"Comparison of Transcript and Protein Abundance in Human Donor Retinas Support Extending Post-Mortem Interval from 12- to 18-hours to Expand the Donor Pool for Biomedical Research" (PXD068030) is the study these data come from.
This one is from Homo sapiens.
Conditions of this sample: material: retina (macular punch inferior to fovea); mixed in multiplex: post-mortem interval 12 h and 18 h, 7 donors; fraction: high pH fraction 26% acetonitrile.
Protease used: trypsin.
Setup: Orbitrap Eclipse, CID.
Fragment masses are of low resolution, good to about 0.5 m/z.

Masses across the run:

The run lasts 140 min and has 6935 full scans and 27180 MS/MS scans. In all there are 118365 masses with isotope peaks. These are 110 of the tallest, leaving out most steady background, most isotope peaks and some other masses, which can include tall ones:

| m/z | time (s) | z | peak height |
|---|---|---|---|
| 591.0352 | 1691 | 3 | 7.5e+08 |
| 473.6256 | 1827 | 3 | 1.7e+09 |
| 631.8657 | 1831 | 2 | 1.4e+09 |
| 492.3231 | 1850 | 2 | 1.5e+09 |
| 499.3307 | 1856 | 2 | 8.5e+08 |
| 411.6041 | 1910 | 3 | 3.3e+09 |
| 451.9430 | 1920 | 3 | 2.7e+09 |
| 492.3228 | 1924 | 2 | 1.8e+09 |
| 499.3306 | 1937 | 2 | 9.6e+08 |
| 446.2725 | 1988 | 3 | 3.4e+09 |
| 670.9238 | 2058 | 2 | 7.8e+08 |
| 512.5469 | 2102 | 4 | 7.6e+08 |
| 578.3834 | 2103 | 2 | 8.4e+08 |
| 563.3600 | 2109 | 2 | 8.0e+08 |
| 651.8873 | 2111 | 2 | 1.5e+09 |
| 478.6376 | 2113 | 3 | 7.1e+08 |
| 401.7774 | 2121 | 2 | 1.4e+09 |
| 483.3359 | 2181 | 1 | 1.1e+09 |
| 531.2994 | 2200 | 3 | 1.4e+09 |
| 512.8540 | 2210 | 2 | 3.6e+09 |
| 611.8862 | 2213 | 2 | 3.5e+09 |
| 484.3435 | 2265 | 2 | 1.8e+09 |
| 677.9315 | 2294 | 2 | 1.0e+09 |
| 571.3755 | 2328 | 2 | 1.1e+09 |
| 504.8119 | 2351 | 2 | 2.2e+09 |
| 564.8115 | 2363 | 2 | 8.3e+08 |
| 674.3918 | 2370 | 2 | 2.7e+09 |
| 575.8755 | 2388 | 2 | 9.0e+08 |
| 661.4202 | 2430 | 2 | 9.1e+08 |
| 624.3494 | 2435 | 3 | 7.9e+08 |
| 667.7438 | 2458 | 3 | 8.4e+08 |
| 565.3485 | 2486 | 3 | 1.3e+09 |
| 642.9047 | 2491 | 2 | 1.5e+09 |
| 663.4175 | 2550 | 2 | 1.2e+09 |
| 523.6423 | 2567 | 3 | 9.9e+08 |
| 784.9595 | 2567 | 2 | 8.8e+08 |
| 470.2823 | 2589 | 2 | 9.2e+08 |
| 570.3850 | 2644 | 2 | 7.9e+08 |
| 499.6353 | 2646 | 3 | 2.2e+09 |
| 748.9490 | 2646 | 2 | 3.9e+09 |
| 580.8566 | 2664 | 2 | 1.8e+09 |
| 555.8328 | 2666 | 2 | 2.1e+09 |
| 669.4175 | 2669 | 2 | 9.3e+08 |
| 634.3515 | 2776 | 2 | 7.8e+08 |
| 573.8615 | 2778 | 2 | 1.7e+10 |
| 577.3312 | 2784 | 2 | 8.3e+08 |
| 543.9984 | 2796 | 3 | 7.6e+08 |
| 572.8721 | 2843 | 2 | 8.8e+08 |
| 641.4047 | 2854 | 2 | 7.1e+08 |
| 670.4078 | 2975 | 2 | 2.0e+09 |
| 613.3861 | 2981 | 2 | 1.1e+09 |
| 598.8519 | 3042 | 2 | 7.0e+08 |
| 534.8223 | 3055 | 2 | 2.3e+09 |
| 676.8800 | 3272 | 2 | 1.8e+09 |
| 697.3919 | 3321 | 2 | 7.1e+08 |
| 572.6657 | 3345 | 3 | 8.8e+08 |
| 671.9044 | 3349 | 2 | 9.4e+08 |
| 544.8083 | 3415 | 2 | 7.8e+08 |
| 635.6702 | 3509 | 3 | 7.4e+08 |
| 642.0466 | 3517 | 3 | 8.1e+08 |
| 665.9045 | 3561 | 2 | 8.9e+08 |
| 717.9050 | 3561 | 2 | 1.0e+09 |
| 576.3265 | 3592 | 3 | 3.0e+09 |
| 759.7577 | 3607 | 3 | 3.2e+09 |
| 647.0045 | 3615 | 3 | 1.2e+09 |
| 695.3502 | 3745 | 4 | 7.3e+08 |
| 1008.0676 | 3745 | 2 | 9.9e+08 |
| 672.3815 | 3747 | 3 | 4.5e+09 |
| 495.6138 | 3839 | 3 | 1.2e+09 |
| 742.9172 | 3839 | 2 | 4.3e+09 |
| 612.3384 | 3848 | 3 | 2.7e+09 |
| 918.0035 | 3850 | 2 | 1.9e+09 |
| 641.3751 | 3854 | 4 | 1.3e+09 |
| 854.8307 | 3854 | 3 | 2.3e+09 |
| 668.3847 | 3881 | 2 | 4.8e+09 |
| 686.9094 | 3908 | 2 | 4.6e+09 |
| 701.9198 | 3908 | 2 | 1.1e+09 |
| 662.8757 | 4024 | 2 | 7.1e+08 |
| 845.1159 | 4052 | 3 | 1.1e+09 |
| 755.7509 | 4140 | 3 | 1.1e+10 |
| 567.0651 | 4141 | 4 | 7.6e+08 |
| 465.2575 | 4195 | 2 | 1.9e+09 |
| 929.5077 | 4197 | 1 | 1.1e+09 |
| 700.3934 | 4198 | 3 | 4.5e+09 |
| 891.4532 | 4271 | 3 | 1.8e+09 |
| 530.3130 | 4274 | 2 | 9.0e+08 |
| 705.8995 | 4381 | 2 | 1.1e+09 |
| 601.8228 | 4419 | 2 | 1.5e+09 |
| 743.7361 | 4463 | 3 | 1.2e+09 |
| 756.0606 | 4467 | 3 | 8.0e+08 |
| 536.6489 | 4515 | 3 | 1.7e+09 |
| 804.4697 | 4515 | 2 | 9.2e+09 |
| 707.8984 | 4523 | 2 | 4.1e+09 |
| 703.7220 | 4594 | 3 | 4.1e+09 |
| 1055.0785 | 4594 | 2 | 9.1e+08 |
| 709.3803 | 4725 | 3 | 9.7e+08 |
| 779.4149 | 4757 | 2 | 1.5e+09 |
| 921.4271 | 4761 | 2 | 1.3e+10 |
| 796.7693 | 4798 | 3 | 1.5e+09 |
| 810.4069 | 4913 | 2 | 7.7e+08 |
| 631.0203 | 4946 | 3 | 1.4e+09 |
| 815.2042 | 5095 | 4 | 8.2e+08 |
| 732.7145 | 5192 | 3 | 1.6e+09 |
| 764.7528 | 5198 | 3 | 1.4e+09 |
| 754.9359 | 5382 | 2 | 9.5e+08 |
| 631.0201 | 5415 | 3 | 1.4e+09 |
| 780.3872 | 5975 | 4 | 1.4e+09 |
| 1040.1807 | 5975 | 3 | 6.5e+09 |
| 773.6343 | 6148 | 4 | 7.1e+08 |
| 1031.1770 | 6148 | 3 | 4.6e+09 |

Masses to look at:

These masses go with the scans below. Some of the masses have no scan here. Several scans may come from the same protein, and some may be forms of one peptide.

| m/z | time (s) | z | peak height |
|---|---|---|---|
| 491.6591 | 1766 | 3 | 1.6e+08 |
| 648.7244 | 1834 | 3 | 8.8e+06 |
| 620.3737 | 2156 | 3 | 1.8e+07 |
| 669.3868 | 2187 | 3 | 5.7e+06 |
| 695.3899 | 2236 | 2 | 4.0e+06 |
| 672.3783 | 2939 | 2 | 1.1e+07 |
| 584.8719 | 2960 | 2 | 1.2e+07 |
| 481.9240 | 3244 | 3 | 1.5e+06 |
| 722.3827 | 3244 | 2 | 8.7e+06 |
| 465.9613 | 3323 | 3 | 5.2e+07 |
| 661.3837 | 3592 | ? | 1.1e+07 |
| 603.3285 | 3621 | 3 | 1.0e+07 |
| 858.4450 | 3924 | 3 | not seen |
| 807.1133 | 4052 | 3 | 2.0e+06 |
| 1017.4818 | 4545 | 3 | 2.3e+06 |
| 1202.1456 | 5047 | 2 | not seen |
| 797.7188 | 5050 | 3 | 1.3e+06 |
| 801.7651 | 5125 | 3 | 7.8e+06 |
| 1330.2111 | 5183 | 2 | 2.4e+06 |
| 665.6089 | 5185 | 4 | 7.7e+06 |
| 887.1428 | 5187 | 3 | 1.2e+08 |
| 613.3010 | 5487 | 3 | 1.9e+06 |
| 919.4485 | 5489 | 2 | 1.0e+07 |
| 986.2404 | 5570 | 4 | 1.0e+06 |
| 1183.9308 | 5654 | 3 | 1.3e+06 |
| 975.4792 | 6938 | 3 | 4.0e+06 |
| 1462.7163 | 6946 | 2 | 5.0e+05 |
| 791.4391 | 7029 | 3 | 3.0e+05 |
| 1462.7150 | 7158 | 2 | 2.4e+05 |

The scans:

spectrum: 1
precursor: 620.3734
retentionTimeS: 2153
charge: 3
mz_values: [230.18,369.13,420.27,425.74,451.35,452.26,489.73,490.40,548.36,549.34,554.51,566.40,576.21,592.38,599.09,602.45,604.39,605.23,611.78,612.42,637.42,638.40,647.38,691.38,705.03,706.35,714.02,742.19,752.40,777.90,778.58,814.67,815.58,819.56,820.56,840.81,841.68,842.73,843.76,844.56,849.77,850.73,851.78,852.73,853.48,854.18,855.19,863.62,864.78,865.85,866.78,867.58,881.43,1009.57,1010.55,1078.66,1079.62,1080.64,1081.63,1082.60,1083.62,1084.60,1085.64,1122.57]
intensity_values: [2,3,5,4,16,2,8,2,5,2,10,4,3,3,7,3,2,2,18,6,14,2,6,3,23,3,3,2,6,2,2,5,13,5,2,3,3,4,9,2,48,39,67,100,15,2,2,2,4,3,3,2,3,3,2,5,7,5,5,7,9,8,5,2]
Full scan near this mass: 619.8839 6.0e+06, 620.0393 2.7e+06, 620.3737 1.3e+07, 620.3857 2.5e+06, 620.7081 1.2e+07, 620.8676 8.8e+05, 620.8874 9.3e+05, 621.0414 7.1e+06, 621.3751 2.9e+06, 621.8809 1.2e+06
Putative peptide: [TMTpro]-K[TMTpro]LQEDADK[TMTpro] (99%)
Protein: Guanine nucleotide-binding protein G(t) subunit alpha-2 (GNAT2, P19087)
Interpreted peaks:
451.35: y1
566.40: y2
637.42: y3
752.40: y4
881.43: y5
1009.57: y6
1122.57: y7
489.73: b3^2
554.51: b4^2
611.78: b5^2
647.38: b6^2
705.03: b7^2
548.36: y2-18
452.26: y1 isotope
549.34: y2-18 isotope
638.40: y3 isotope

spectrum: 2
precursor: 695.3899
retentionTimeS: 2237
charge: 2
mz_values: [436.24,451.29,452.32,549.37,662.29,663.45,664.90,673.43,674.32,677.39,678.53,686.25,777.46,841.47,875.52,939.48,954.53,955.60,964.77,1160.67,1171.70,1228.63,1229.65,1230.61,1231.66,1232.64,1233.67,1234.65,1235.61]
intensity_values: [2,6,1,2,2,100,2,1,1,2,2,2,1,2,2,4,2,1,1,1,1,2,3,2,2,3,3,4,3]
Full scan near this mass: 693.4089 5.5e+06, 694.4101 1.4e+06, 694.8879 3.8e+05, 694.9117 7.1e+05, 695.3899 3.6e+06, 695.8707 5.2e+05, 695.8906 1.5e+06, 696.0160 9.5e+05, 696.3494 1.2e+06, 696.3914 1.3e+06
Putative peptide: [TMTpro]-MLGAM[Oxidation]DK[TMTpro] (75%); other (25%)
Protein: Tyrosine-protein phosphatase non-receptor type 23 (PTPN23, Q9H3S7), if the peptide is right
Interpreted peaks:
451.29: y1
954.53: y6
436.24: b1
677.39: b4
939.48: b6
686.25: precursor-18^2
452.32: y1 isotope
955.60: y6 isotope

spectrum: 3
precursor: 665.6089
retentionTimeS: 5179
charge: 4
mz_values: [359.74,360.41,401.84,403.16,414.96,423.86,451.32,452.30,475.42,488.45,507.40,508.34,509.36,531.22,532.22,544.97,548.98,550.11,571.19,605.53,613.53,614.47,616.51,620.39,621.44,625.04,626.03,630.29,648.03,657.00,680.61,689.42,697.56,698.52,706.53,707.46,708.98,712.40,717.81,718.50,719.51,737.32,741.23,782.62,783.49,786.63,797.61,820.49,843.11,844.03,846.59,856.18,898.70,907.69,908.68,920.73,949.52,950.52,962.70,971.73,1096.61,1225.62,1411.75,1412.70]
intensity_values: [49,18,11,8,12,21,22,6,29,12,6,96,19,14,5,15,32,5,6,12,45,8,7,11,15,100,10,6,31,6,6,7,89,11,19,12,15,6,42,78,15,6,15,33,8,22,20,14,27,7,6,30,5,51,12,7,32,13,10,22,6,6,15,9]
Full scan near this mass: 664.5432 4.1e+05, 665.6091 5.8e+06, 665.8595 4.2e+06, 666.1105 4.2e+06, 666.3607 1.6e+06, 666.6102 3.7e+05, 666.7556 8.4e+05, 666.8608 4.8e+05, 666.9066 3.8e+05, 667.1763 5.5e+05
Putative peptide: [TMTpro]-DSLSLEFESVC[Carbamidomethyl]LEQPIGK[TMTpro] (99%)
Protein: Rhodopsin kinase GRK1 (GRK1, Q15835)
Interpreted peaks:
451.32: y1
508.34: y2
621.44: y3
718.50: y4
359.74: y4^2
846.59: y5
423.86: y5^2
488.45: y6^2
544.97: y7^2
625.04: y8^2
717.81: y10^2
782.62: y11^2
856.18: y12^2
920.73: y13^2
507.40: b2
620.39: b3
820.49: b5
949.52: b6
475.42: b6^2
1096.61: b7
548.98: b7^2
1225.62: b8
613.53: b8^2
657.00: b9^2
1411.75: b10
706.53: b10^2
786.63: b11^2
843.11: b12^2
907.69: b13^2
971.73: b14^2
708.98: y10-18^2
689.42: b4-18
648.03: b9-18^2
697.56: b10-18^2
962.70: b14-18^2
452.30: y1 isotope
509.36: y2 isotope
719.51: y4 isotope
950.52: b6 isotope
1412.70: b10 isotope

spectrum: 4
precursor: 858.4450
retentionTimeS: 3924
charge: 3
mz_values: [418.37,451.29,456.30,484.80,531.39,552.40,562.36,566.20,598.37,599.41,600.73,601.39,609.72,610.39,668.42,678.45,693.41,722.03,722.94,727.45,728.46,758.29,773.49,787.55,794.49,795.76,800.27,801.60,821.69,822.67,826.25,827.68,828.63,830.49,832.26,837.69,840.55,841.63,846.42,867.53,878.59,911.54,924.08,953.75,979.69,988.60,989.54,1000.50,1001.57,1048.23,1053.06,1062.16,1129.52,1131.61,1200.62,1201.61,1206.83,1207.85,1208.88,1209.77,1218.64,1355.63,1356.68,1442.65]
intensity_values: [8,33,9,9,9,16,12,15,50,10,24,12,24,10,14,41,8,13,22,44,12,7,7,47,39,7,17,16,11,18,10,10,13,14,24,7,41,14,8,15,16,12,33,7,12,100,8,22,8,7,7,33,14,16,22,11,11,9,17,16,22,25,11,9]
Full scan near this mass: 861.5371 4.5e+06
Putative peptide: [TMTpro]-IIHQDGYSPEEC[Carbamidomethyl]LEFK[TMTpro] (99%)
Protein: Guanine nucleotide-binding protein G(t) subunit alpha-2 (GNAT2, P19087)
Interpreted peaks:
451.29: y1
598.37: y2
727.45: y3
840.55: y4
1000.50: y5
1129.52: y6
1355.63: y8
678.45: y8^2
1442.65: y9
722.03: y9^2
832.26: y11^2
953.75: y13^2
418.37: b1
531.39: b2
668.42: b3
911.54: b5
456.30: b5^2
484.80: b6^2
1131.61: b7
1218.64: b8
609.72: b8^2
722.94: b10^2
787.55: b11^2
867.53: b12^2
924.08: b13^2
988.60: b14^2
1062.16: b15^2
794.49: y10-18^2
1200.62: b8-18
979.69: b14-18^2
1053.06: b15-18^2
599.41: y2 isotope
728.46: y3 isotope
841.63: y4 isotope
1001.57: y5 isotope
1201.61: b8-18 isotope
1356.68: y8 isotope

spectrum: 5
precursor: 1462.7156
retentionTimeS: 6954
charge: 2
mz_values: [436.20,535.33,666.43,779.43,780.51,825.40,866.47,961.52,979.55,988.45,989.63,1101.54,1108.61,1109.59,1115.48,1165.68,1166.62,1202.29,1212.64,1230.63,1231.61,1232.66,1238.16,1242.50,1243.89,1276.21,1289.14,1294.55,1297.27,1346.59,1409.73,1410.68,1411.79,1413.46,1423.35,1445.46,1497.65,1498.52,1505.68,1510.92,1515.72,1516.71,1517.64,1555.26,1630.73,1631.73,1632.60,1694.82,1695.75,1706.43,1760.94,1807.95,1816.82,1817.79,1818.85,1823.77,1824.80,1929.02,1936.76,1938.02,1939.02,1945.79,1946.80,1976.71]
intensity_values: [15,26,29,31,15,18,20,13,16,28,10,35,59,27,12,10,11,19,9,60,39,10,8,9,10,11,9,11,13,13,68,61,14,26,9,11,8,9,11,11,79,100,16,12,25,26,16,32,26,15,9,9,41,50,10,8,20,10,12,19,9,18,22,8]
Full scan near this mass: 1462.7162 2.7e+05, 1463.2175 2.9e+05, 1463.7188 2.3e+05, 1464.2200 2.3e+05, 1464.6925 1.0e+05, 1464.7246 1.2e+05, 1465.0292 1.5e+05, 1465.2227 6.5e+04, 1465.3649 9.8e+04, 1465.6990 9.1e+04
Putative peptide: [TMTpro]-MVMISLEGEDGLDEIYSFSESLR (99%)
Protein: X-ray repair cross-complementing protein 5 (XRCC5, P13010)
Interpreted peaks:
825.40: y7
988.45: y8
1101.54: y9
1230.63: y10
1515.72: y13
1630.73: y14
1816.82: y16
1945.79: y17
436.20: b1
535.33: b2
666.43: b3
779.43: b4
866.47: b5
979.55: b6
1108.61: b7
1165.68: b8
1294.55: b9
1409.73: b10
1694.82: b13
1823.77: b14
1212.64: y10-18
961.52: b6-18
780.51: b4 isotope
989.63: y8 isotope
1109.59: b7 isotope
1231.61: y10 isotope
1410.68: b10 isotope
1631.73: y14 isotope
1695.75: b13 isotope
1817.79: y16 isotope
1946.80: y17 isotope

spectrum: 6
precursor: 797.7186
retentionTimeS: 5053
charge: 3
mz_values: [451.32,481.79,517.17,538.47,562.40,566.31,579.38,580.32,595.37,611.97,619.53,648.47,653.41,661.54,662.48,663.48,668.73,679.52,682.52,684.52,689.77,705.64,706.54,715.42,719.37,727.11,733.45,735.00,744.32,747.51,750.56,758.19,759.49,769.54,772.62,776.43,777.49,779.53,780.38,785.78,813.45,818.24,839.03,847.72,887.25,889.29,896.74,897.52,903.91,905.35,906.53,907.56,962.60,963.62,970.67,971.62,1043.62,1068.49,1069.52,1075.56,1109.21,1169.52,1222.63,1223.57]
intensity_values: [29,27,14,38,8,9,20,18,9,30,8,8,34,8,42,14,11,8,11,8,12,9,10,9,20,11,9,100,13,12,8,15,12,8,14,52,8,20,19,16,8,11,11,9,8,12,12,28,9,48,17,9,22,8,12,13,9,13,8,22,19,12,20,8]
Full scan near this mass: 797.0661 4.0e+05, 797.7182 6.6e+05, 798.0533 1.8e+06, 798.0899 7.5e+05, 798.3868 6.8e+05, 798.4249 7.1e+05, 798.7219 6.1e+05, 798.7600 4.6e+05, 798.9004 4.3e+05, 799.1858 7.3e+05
Putative peptide: [TMTpro]-SPTDWALFTYEGN[Deamidated]SNDIR (60%); [TMTpro]-SPTDWALFTYEGNSN[Deamidated]DIR (30%)
Localization is not certain.
Protein: Drebrin-like protein (DBNL, Q9UJU6)
Interpreted peaks for the leading candidate:
517.17: y4
719.37: y6
776.43: y7
905.35: y8
1068.49: y9
1169.52: y10
715.42: y12^2
1075.56: b7
538.47: b7^2
1222.63: b8
611.97: b8^2
662.48: b9^2
1109.21: b17^2
653.41: b9-18^2
735.00: b10-18^2
1043.62: b16-18^2
562.40: a3
777.49: y7 isotope
906.53: y8 isotope
1069.52: y9 isotope
1223.57: b8 isotope

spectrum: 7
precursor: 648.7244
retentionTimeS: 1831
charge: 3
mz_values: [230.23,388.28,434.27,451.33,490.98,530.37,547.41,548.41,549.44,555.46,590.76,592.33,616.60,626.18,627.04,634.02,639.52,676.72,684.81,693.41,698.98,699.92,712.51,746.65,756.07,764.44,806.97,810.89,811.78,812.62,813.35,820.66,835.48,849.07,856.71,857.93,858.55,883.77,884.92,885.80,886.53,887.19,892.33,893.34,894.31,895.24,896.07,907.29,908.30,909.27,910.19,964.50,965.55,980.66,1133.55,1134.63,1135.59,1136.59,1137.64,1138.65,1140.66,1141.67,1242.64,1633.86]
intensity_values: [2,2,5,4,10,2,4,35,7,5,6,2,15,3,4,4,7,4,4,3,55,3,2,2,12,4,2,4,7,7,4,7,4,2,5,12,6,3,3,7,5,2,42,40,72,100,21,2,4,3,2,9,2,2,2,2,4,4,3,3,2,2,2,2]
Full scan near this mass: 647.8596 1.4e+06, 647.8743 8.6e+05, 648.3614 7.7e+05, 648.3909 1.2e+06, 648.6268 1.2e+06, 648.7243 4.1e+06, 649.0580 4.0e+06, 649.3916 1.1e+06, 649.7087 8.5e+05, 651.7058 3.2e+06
Putative peptide: [TMTpro]-ESATAAEK[TMTpro]PK[TMTpro] (99%)
Protein: Isoform 3 of Hexokinase-1 (HK1, P19367-3)
Interpreted peaks:
451.33: y1
548.41: y2
980.66: y3
490.98: y3^2
555.46: y4^2
712.51: y8^2
756.07: y9^2
592.33: b3
693.41: b4
764.44: b5
835.48: b6
964.50: b7
698.98: b8^2
530.37: y2-18
549.44: y2 isotope
965.55: b7 isotope

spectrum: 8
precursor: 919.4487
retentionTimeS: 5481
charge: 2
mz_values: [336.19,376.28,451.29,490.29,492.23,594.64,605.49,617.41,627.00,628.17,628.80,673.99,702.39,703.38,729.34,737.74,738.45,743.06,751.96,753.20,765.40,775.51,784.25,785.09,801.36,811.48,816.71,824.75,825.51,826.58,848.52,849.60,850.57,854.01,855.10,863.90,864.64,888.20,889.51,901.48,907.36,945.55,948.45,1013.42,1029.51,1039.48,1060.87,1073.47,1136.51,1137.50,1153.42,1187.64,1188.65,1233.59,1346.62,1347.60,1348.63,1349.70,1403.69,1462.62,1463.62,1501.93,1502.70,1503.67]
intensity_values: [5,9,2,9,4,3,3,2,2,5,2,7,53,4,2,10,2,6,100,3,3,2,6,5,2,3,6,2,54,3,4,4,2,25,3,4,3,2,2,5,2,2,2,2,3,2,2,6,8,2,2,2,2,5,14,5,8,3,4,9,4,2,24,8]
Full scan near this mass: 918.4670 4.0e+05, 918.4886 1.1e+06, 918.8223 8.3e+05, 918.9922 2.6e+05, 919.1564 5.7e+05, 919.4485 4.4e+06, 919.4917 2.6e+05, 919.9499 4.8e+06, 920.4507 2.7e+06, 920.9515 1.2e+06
Putative peptide: [TMTpro]-ANPDPNC[Carbamidomethyl]C[Carbamidomethyl]LGVFGL (99%)
Protein: Transformer-2 protein homolog beta (TRA2B, P62995)
Interpreted peaks:
336.19: y3
492.23: y5
605.49: y6
765.40: y7
1039.48: y9
1136.51: y10
1348.63: y12
1462.62: y13
376.28: b1
490.29: b2
702.39: b4
1073.47: b7
1346.62: b9
1403.69: b10
1502.70: b11
703.38: b4 isotope
1137.50: y10 isotope
1347.60: b9 isotope
1349.70: y12 isotope
1463.62: y13 isotope
1503.67: b11 isotope

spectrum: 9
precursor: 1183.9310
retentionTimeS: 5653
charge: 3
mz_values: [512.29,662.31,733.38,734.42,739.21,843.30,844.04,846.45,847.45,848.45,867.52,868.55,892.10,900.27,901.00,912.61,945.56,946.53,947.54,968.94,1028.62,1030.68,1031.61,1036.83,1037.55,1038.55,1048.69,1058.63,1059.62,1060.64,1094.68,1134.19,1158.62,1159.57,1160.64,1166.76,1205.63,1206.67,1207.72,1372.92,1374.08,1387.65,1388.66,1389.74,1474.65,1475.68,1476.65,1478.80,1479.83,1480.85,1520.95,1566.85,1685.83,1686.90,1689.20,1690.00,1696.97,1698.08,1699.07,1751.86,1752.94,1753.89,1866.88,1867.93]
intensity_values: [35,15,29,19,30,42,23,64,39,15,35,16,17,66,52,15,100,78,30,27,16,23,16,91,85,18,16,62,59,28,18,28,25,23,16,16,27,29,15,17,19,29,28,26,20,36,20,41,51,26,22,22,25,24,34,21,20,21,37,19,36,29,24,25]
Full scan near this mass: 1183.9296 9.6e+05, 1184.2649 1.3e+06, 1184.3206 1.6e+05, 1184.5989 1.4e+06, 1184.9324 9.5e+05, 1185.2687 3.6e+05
Putative peptide: [TMTpro]-DEIALVLFGTDGTDNPLSGGDQYQNITVHR (99%)
Protein: X-ray repair cross-complementing protein 5 (XRCC5, P13010)
Interpreted peaks:
512.29: y4
867.52: y7
1158.62: y9
1387.65: y12
1474.65: y13
843.30: y15^2
900.27: y16^2
1036.83: y19^2
662.31: b3
733.38: b4
846.45: b5
945.56: b6
1058.63: b7
1205.63: b8
1478.80: b11
1751.86: b14
1030.68: y8 or a7
847.45: b5 isotope
868.55: y7 isotope
1159.57: y9 isotope
1388.66: y12 isotope

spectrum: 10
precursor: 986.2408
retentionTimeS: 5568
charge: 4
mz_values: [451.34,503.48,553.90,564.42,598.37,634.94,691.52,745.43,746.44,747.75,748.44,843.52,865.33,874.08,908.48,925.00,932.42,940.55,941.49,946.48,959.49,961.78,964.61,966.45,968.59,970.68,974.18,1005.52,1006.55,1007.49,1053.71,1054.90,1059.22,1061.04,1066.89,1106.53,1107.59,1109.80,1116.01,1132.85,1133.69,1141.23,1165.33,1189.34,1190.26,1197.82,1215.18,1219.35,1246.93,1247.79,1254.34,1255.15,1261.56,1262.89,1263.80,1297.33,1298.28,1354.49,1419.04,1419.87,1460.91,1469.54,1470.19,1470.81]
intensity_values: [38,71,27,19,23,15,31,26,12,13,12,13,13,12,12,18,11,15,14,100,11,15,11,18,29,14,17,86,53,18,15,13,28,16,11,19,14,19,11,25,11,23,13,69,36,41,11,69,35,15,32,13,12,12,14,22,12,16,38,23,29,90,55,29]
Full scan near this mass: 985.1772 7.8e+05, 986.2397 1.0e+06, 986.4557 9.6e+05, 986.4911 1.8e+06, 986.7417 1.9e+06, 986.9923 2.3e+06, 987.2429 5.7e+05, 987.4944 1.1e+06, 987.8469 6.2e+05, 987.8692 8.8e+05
Putative peptide: [TMTpro]-ASFEEASN[Deamidated]QLINHIEQFLDTNETPYFM[Oxidation]K[TMTpro] (35%); [TMTpro]-ASFEEASNQLIN[Deamidated]HIEQFLDTNETPYFM[Oxidation]K[TMTpro] (35%); other (30%)
Localization is not certain.
Protein: X-ray repair cross-complementing protein 5 (XRCC5, P13010), if the peptide is right
Interpreted peaks for the leading candidate:
451.34: y1
598.37: y2
745.43: y3
908.48: y4
1005.52: y5
503.48: y5^2
1106.53: y6
553.90: y6^2
874.08: b13^2
1059.22: b16^2
1132.85: b17^2
1189.34: b18^2
1246.93: b19^2
1297.33: b20^2
1354.49: b21^2
1419.04: b22^2
1469.54: b23^2
746.44: y3 isotope
1006.55: y5 isotope
1107.59: y6 isotope

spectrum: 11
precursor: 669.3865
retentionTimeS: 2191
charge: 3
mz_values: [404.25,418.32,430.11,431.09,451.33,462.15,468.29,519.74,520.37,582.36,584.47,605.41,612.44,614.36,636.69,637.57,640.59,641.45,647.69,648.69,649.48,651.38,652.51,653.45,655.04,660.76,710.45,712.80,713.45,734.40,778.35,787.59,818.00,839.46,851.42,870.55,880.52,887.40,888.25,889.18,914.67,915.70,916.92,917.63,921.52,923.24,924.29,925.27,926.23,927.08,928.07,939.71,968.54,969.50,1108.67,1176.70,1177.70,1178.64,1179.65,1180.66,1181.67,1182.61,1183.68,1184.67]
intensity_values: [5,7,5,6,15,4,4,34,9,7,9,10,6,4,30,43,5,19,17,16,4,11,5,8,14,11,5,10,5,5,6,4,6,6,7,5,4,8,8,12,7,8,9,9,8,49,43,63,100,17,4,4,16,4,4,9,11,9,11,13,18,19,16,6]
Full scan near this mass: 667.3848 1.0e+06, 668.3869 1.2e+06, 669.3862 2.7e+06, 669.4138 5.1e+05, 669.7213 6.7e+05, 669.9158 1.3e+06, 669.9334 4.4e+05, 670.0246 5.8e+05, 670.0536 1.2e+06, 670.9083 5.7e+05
Putative peptide: [TMTpro]-SK[TMTpro]VDEEQMK[TMTpro] (99%)
Protein: X-ray repair cross-complementing protein 5 (XRCC5, P13010)
Interpreted peaks:
451.33: y1
582.36: y2
710.45: y3
839.46: y4
968.54: y5
1182.61: y7
519.74: b4^2
584.47: b5^2
712.80: b7^2
778.35: b8^2
969.50: y5 isotope
1183.68: y7 isotope

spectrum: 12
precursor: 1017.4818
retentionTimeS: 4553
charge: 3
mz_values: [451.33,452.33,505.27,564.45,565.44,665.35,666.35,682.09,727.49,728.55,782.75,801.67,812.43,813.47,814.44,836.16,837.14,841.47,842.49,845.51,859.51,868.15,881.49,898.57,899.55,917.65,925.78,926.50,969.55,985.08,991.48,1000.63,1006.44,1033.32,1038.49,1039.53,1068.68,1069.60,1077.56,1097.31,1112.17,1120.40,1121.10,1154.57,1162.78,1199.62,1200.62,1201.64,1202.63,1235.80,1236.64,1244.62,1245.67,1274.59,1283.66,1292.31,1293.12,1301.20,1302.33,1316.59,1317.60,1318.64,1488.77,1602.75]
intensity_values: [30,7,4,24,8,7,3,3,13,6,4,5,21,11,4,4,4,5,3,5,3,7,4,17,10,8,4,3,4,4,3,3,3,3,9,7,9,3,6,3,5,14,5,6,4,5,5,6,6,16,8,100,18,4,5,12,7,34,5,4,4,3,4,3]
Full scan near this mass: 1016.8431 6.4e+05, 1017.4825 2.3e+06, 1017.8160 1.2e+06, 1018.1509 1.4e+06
Putative peptide: [TMTpro]-SIC[Carbamidomethyl]FPEYDGNNSYDDAGNYIK[TMTpro] (99%)
Protein: Guanine nucleotide-binding protein G(t) subunit alpha-2 (GNAT2, P19087)
Interpreted peaks:
451.33: y1
564.45: y2
727.49: y3
841.47: y4
898.57: y5
969.55: y6
1199.62: y8
868.15: y13^2
1120.40: y17^2
505.27: b2
665.35: b3
812.43: b4
1038.49: b6
1201.64: b7
1316.59: b8
926.50: b13^2
917.65: b13-18^2
452.33: y1 isotope
565.44: y2 isotope
666.35: b3 isotope
728.55: y3 isotope
813.47: b4 isotope
842.49: y4 isotope
899.55: y5 isotope
1039.53: b6 isotope
1200.62: y8 isotope

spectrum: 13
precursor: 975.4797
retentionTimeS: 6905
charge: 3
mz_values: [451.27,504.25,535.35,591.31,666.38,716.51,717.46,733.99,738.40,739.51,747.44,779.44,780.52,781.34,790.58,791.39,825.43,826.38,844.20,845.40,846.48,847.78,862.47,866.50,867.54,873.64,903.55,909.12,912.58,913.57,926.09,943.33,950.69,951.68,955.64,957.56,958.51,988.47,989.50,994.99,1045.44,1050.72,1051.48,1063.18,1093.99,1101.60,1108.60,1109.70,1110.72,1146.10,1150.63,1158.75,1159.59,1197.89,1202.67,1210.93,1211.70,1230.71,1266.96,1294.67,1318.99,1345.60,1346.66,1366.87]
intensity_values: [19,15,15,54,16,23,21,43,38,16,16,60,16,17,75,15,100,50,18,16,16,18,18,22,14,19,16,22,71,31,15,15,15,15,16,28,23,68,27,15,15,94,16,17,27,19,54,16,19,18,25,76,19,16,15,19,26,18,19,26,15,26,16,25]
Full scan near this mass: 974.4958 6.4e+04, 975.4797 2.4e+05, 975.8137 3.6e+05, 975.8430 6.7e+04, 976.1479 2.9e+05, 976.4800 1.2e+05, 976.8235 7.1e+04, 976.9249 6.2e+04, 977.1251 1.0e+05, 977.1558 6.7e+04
The same neutral mass as scan 5, in a different charge state. Shared peaks include scan 5's b4, b5, b7, b9, y7, y8, y9 and y10.
Putative peptide: [TMTpro]-MVMISLEGEDGLDEIYSFSESLR (99%)
Protein: X-ray repair cross-complementing protein 5 (XRCC5, P13010)
Interpreted peaks:
504.25: y4
591.31: y5
738.40: y6
825.43: y7
988.47: y8
1101.60: y9
1230.71: y10
1345.60: y11
909.12: y16^2
535.35: b2
666.38: b3
779.44: b4
866.50: b5
1108.60: b7
1294.67: b9
733.99: b11^2
790.58: b12^2
912.58: b14^2
1050.72: b16^2
1093.99: b17^2
903.55: b14-18^2
1158.75: b18-18^2
1366.87: b22-18^2
739.51: y6 isotope
780.52: b4 isotope
826.38: y7 isotope
867.54: b5 isotope
989.50: y8 isotope
1109.70: b7 isotope
1346.66: y11 isotope

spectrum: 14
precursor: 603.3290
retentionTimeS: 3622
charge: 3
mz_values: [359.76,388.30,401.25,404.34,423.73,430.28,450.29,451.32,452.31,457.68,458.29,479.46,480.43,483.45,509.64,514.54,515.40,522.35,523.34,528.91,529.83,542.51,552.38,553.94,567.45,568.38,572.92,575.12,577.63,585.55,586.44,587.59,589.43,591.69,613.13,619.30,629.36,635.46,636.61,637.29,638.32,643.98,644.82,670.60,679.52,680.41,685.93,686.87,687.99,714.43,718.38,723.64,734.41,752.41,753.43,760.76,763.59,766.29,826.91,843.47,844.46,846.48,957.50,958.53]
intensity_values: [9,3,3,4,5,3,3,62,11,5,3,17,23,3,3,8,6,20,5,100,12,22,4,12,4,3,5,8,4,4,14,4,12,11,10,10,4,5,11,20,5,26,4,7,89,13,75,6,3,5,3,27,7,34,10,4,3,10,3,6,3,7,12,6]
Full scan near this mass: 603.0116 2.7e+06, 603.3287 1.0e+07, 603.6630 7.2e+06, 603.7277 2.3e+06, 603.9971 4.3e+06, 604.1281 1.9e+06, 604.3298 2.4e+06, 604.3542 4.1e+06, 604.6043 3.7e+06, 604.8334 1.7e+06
Putative peptide: [TMTpro]-VYFENVDDAK[TMTpro] (99%)
Protein: Transformer-2 protein homolog beta (TRA2B, P62995)
Interpreted peaks:
451.32: y1
522.35: y2
637.29: y3
752.41: y4
483.45: y6^2
404.34: b1
567.45: b2
714.43: b3
843.47: b4
957.50: b5
479.46: b5^2
528.91: b6^2
586.44: b7^2
643.98: b8^2
679.52: b9^2
619.30: y3-18
734.41: y4-18
452.31: y1 isotope
523.34: y2 isotope
638.32: y3 isotope
753.43: y4 isotope
844.46: b4 isotope
958.53: b5 isotope

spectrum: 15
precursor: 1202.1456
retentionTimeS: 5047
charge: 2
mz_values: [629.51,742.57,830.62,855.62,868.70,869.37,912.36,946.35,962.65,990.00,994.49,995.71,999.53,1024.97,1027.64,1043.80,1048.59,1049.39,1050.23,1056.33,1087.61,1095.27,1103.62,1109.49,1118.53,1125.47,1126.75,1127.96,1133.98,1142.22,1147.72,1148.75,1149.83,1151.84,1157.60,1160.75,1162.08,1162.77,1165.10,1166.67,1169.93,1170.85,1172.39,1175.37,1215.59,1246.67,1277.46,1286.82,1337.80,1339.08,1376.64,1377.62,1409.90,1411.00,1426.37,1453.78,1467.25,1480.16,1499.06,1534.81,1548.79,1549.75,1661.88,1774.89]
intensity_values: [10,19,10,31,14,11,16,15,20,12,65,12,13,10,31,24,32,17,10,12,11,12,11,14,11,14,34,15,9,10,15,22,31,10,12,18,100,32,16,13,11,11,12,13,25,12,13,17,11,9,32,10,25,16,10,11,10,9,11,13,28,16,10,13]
Putative peptide: [TMTpro]-PGGLLLGDVAPN[Deamidated]FEANTTVGR (85%); other (15%)
Protein: Peroxiredoxin-6 (PRDX6, P30041)
Interpreted peaks:
994.49: y9
1109.49: y10
1376.64: y13
1548.79: y15
1661.88: y16
1774.89: y17
629.51: b4
742.57: b5
855.62: b6
1027.64: b8
1126.75: b9
1409.90: b12
1377.62: y13 isotope
1411.00: b12 isotope
1549.75: y15 isotope

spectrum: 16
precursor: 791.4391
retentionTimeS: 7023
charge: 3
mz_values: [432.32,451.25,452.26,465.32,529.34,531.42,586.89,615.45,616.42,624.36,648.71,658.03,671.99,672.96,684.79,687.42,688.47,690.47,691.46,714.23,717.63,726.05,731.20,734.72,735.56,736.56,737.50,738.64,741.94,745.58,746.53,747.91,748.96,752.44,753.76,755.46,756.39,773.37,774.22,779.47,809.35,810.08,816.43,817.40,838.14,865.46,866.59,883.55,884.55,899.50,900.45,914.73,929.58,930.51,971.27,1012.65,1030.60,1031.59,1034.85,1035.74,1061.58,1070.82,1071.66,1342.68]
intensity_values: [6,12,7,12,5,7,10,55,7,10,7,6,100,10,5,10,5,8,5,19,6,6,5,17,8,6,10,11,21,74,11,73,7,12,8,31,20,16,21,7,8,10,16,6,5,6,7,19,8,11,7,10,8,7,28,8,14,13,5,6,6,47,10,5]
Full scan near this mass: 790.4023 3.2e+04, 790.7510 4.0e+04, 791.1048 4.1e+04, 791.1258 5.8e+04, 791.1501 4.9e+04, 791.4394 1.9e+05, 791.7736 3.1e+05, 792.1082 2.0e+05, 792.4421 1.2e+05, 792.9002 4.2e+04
Putative peptide: [TMTpro]-EGPVEIQDGLFQPLLQATL (90%)
Protein: Rhodopsin kinase GRK1 (GRK1, Q15835)
Interpreted peaks:
432.32: y4
755.46: y7
883.55: y8
1030.60: y9
687.42: b4
816.43: b5
929.58: b6
615.45: b9^2
1342.68: b10
671.99: b10^2
745.58: b11^2
809.35: b12^2
914.73: b14^2
971.27: b15^2
1070.82: b17^2
737.50: y7-18
865.46: y8-18
866.59: y8-17
1012.65: y9-18
1061.58: b17-18^2
688.47: b4 isotope
756.39: y7 isotope
817.40: b5 isotope
884.55: y8 isotope

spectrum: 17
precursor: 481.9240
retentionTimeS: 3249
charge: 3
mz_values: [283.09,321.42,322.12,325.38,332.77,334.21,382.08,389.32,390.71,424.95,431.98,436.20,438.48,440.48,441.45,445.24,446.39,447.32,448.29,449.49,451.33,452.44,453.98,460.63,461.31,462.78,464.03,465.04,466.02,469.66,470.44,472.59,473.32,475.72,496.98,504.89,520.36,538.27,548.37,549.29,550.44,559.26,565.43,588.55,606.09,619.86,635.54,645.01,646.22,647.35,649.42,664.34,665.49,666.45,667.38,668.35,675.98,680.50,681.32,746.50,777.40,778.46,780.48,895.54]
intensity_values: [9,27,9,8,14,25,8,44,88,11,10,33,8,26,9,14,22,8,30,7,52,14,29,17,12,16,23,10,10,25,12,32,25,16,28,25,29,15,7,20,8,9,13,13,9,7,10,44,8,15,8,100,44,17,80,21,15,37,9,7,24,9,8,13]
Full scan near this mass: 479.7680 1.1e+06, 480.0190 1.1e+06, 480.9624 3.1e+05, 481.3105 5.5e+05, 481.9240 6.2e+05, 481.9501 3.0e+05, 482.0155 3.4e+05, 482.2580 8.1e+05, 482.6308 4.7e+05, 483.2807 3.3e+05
Putative peptide: [TMTpro]-SQFLDLNM[Oxidation]R (99%)
Protein: Guanine nucleotide-binding protein G(t) subunit alpha-2 (GNAT2, P19087)
Interpreted peaks:
322.12: y2
436.20: y3
549.29: y4
664.34: y5
332.77: y5^2
777.40: y6
389.32: y6^2
462.78: y7^2
520.36: b2
667.38: b3
780.48: b4
390.71: b4^2
895.54: b5
448.29: b5^2
504.89: b6^2
635.54: b8^2
550.44: y4 isotope
665.49: y5 isotope
668.35: b3 isotope
778.46: y6 isotope

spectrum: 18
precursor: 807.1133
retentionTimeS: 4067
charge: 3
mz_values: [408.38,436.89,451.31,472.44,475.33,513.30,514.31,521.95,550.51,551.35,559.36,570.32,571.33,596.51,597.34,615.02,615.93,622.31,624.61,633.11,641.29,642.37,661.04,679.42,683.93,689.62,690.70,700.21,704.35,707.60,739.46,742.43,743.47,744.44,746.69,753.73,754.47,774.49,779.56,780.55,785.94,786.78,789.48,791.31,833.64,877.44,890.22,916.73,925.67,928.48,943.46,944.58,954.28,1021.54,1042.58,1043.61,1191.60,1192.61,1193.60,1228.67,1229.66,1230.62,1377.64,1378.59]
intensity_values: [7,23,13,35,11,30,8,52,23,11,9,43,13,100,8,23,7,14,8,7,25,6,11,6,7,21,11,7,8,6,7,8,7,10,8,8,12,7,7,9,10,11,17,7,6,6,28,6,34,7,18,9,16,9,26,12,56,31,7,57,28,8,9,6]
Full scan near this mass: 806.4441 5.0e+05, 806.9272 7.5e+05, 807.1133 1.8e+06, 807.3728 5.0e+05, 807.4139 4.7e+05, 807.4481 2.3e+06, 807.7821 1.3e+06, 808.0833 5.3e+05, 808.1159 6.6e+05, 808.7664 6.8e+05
Putative peptide: [TMTpro]-GLP[Oxidation]GVAGAVGEP[Oxidation]GPLGIAGPP[Oxidation]GAR (70%); other (30%)
Protein: Collagen alpha-2(I) chain (COL1A2, P08123), if the peptide is right
Interpreted peaks:
513.30: y5
570.32: y6
641.29: y7
754.47: y8
1021.54: y11
1191.60: y13
596.51: y13^2
661.04: y14^2
1377.64: y15
689.62: y15^2
774.49: y17^2
475.33: b2
744.44: b5
436.89: b7^2
943.46: b8
472.44: b8^2
1042.58: b9
521.95: b9^2
550.51: b10^2
1228.67: b11
615.02: b11^2
833.64: b16^2
890.22: b17^2
925.67: b18^2
954.28: b19^2
514.31: y5 isotope
571.33: y6 isotope
642.37: y7 isotope
944.58: b8 isotope
1043.61: b9 isotope
1192.61: y13 isotope
1229.66: b11 isotope
1378.59: y15 isotope

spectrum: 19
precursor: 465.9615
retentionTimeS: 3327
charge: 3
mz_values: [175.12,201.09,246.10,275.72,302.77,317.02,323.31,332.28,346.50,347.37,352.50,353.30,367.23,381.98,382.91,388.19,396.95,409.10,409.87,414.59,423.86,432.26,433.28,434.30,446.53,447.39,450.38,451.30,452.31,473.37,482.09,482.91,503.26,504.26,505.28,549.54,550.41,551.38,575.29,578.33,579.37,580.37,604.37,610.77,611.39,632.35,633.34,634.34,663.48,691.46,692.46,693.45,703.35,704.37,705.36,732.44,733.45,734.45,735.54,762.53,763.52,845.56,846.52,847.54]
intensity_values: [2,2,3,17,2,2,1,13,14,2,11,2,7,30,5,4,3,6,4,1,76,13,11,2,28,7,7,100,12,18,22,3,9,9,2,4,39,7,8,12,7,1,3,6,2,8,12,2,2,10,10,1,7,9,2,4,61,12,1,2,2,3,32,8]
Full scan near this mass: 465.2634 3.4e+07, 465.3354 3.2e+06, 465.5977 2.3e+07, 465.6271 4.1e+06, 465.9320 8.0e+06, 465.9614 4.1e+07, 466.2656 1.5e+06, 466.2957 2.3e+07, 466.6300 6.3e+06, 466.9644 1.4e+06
Putative peptide: [TMTpro]-EGLEIVK[TMTpro] (80%); [TMTpro]-LDAELVK[TMTpro] (10%); [TMTpro]-GLEELVK[TMTpro] (5%)
Another sequence also explains some of the peaks.
Protein: X-ray repair cross-complementing protein 5 (XRCC5, P13010), if the peptide is right
Interpreted peaks for the leading candidate:
451.30: y1
550.41: y2
275.72: y2^2
663.48: y3
332.28: y3^2
396.95: y4^2
482.09: y6^2
604.37: b3
733.45: b4
367.23: b4^2
846.52: b5
423.86: b5^2
452.31: y1 isotope
551.38: y2 isotope
734.45: b4 isotope
847.54: b5 isotope

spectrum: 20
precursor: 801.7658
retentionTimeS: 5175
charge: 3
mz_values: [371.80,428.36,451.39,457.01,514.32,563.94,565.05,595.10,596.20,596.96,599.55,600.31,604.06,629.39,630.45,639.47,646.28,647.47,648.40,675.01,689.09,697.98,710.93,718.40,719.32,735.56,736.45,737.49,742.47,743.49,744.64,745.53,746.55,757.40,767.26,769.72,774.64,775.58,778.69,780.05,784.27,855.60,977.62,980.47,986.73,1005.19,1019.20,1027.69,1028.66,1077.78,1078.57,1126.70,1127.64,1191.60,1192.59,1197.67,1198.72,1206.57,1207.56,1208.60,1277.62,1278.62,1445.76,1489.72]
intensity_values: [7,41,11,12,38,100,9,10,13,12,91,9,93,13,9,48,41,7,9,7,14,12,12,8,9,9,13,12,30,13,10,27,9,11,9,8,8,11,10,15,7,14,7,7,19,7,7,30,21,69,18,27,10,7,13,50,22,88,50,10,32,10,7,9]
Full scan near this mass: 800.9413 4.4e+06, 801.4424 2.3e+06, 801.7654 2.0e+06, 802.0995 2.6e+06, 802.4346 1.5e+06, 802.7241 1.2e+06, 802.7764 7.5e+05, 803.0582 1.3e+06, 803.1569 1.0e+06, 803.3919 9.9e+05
Putative peptide: [TMTpro]-PGGLLLGDVAPN[Deamidated]FEANTTVGR (40%); [TMTpro]-PGGLLLGDVAPNFEAN[Deamidated]TTVGR (35%); other (25%)
Localization is not certain.
Protein: Peroxiredoxin-6 (PRDX6, P30041), if the peptide is right
Interpreted peaks for the leading candidate:
718.40: y7
1206.57: y11
604.06: y11^2
1277.62: y12
639.47: y12^2
689.09: y13^2
629.39: b4
742.47: b5
371.80: b5^2
855.60: b6
428.36: b6^2
1027.69: b8
514.32: b8^2
1126.70: b9
563.94: b9^2
1197.67: b10
599.55: b10^2
986.73: b17^2
1077.78: b19-18^2
743.49: b5 isotope
1028.66: b8 isotope
1127.64: b9 isotope
1198.72: b10 isotope
1207.56: y11 isotope
1278.62: y12 isotope

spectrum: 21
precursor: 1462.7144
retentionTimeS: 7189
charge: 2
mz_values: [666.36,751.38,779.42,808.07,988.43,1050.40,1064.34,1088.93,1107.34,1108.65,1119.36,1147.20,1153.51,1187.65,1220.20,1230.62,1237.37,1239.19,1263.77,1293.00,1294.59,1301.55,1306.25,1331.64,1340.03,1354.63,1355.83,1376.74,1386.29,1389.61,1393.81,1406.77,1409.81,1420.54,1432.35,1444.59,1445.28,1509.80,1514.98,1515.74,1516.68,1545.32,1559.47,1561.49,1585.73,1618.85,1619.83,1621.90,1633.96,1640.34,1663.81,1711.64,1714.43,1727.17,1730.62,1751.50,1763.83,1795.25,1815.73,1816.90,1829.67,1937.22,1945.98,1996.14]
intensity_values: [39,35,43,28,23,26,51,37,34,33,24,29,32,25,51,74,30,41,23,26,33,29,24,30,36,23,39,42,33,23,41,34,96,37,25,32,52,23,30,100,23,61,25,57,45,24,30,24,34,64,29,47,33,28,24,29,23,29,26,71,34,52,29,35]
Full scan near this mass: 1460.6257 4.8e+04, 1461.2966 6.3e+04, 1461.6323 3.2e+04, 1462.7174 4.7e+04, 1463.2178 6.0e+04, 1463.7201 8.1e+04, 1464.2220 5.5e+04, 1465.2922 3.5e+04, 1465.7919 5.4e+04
Same precursor as scan 5, but 4 min later. The peaks in common include scan 5's b7, b9, b10, y8, y10, y13, y16 and y17.
Putative peptide: [TMTpro]-MVMISLEGEDGLDEIYSFSESLR (90%)
Protein: X-ray repair cross-complementing protein 5 (XRCC5, P13010)
Interpreted peaks:
988.43: y8
1230.62: y10
1515.74: y13
1816.90: y16
1945.98: y17
666.36: b3
779.42: b4
1108.65: b7
1294.59: b9
1409.81: b10
1516.68: y13 isotope

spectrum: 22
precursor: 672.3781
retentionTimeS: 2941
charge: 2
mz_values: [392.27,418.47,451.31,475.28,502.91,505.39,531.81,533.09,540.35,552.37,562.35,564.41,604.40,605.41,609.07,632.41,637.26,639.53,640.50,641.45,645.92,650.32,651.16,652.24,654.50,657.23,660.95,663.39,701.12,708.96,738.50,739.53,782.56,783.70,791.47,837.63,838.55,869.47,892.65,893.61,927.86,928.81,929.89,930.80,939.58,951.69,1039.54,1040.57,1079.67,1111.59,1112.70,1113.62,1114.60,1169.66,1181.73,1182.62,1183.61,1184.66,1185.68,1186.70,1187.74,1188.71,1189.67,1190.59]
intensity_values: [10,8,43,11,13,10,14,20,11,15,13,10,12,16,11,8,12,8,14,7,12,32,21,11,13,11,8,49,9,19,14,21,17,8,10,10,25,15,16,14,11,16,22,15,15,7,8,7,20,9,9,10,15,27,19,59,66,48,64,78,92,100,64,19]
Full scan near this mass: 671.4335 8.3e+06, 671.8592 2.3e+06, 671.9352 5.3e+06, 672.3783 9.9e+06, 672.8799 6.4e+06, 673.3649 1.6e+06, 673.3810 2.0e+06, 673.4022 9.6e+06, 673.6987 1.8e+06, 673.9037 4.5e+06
Putative peptide: [TMTpro]-GLSLYTTER (80%); other (20%)
Protein: Transformer-2 protein homolog beta (TRA2B, P62995) (or a close relative), if the peptide is right
Interpreted peaks:
782.56: y6
869.47: y7
475.28: b2
562.35: b3
838.55: b5
939.58: b6
1169.66: b8
663.39: precursor-18^2
783.70: y6 isotope

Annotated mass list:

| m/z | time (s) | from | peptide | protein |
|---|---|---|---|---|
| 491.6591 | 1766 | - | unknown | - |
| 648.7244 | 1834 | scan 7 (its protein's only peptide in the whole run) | [TMTpro]-ESATAAEK[TMTpro]PK[TMTpro] | HK1 (rests on one peptide) |
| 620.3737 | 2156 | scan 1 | [TMTpro]-K[TMTpro]LQEDADK[TMTpro] | GNAT2 |
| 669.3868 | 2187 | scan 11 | [TMTpro]-SK[TMTpro]VDEEQMK[TMTpro] | XRCC5 |
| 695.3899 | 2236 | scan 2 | [TMTpro]-MLGAM[Oxidation]DK[TMTpro] (uncertain) | PTPN23, if the peptide is right |
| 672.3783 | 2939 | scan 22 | [TMTpro]-GLSLYTTER (uncertain) | TRA2B (or a close relative), if the peptide is right |
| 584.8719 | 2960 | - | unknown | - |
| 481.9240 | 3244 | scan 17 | [TMTpro]-SQFLDLNM[Oxidation]R | GNAT2 |
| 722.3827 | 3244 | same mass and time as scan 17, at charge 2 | [TMTpro]-SQFLDLNM[Oxidation]R | GNAT2 |
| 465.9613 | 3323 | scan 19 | [TMTpro]-EGLEIVK[TMTpro] (uncertain) | XRCC5, if the peptide is right |
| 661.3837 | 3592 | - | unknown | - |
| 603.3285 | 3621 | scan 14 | [TMTpro]-VYFENVDDAK[TMTpro] | TRA2B |
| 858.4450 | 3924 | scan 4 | [TMTpro]-IIHQDGYSPEEC[Carbamidomethyl]LEFK[TMTpro] | GNAT2 |
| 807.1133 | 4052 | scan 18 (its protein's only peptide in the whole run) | [TMTpro]-GLP[Oxidation]GVAGAVGEP[Oxidation]GPLGIAGPP[Oxidation]GAR (uncertain) | COL1A2, if the peptide is right (rests on one peptide) |
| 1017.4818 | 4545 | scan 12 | [TMTpro]-SIC[Carbamidomethyl]FPEYDGNNSYDDAGNYIK[TMTpro] | GNAT2 |
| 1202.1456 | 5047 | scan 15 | [TMTpro]-PGGLLLGDVAPN[Deamidated]FEANTTVGR | PRDX6 |
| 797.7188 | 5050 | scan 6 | [TMTpro]-SPTDWALFTYEGN[Deamidated]SNDIR (site uncertain) | DBNL |
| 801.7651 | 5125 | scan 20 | [TMTpro]-PGGLLLGDVAPN[Deamidated]FEANTTVGR (only a guess) | PRDX6, if the peptide is right |
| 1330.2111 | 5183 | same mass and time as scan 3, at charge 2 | [TMTpro]-DSLSLEFESVC[Carbamidomethyl]LEQPIGK[TMTpro] | GRK1 |
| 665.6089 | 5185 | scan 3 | [TMTpro]-DSLSLEFESVC[Carbamidomethyl]LEQPIGK[TMTpro] | GRK1 |
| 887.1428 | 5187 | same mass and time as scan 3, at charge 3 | [TMTpro]-DSLSLEFESVC[Carbamidomethyl]LEQPIGK[TMTpro] | GRK1 |
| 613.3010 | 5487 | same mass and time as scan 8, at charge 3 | [TMTpro]-ANPDPNC[Carbamidomethyl]C[Carbamidomethyl]LGVFGL | TRA2B |
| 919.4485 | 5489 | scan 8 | [TMTpro]-ANPDPNC[Carbamidomethyl]C[Carbamidomethyl]LGVFGL | TRA2B |
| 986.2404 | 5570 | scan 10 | [TMTpro]-ASFEEASN[Deamidated]QLINHIEQFLDTNETPYFM[Oxidation]K[TMTpro] (only a guess) | XRCC5, if the peptide is right |
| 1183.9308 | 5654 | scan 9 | [TMTpro]-DEIALVLFGTDGTDNPLSGGDQYQNITVHR | XRCC5 |
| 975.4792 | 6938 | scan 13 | [TMTpro]-MVMISLEGEDGLDEIYSFSESLR | XRCC5 |
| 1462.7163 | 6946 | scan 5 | [TMTpro]-MVMISLEGEDGLDEIYSFSESLR | XRCC5 |
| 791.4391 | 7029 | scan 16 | [TMTpro]-EGPVEIQDGLFQPLLQATL | GRK1 |
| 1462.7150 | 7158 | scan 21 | [TMTpro]-MVMISLEGEDGLDEIYSFSESLR | XRCC5 |

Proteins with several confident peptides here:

- Scans 1, 4, 12 and 17: 4 peptides of Guanine nucleotide-binding protein G(t) subunit alpha-2 (GNAT2, P19087). These scans cover residues 22-29, 55-70 and 284-313 of its 354 residues.
- Scans 3 and 16: 2 peptides of Rhodopsin kinase GRK1 (GRK1, Q15835). These scans cover residues 52-69 and 136-154 of its 563 residues.
- Scans 5, 9, 11, 13 and 21: 3 peptides of X-ray repair cross-complementing protein 5 (XRCC5, P13010). These scans cover residues 52-81, 210-232 and 324-332 of its 732 residues. Scans 10 and 19 may belong here too.
- Scans 8 and 14: 2 peptides of Transformer-2 protein homolog beta (TRA2B, P62995). These scans cover residues 112-125 and 164-173 of its 288 residues. Scan 22 may belong here too.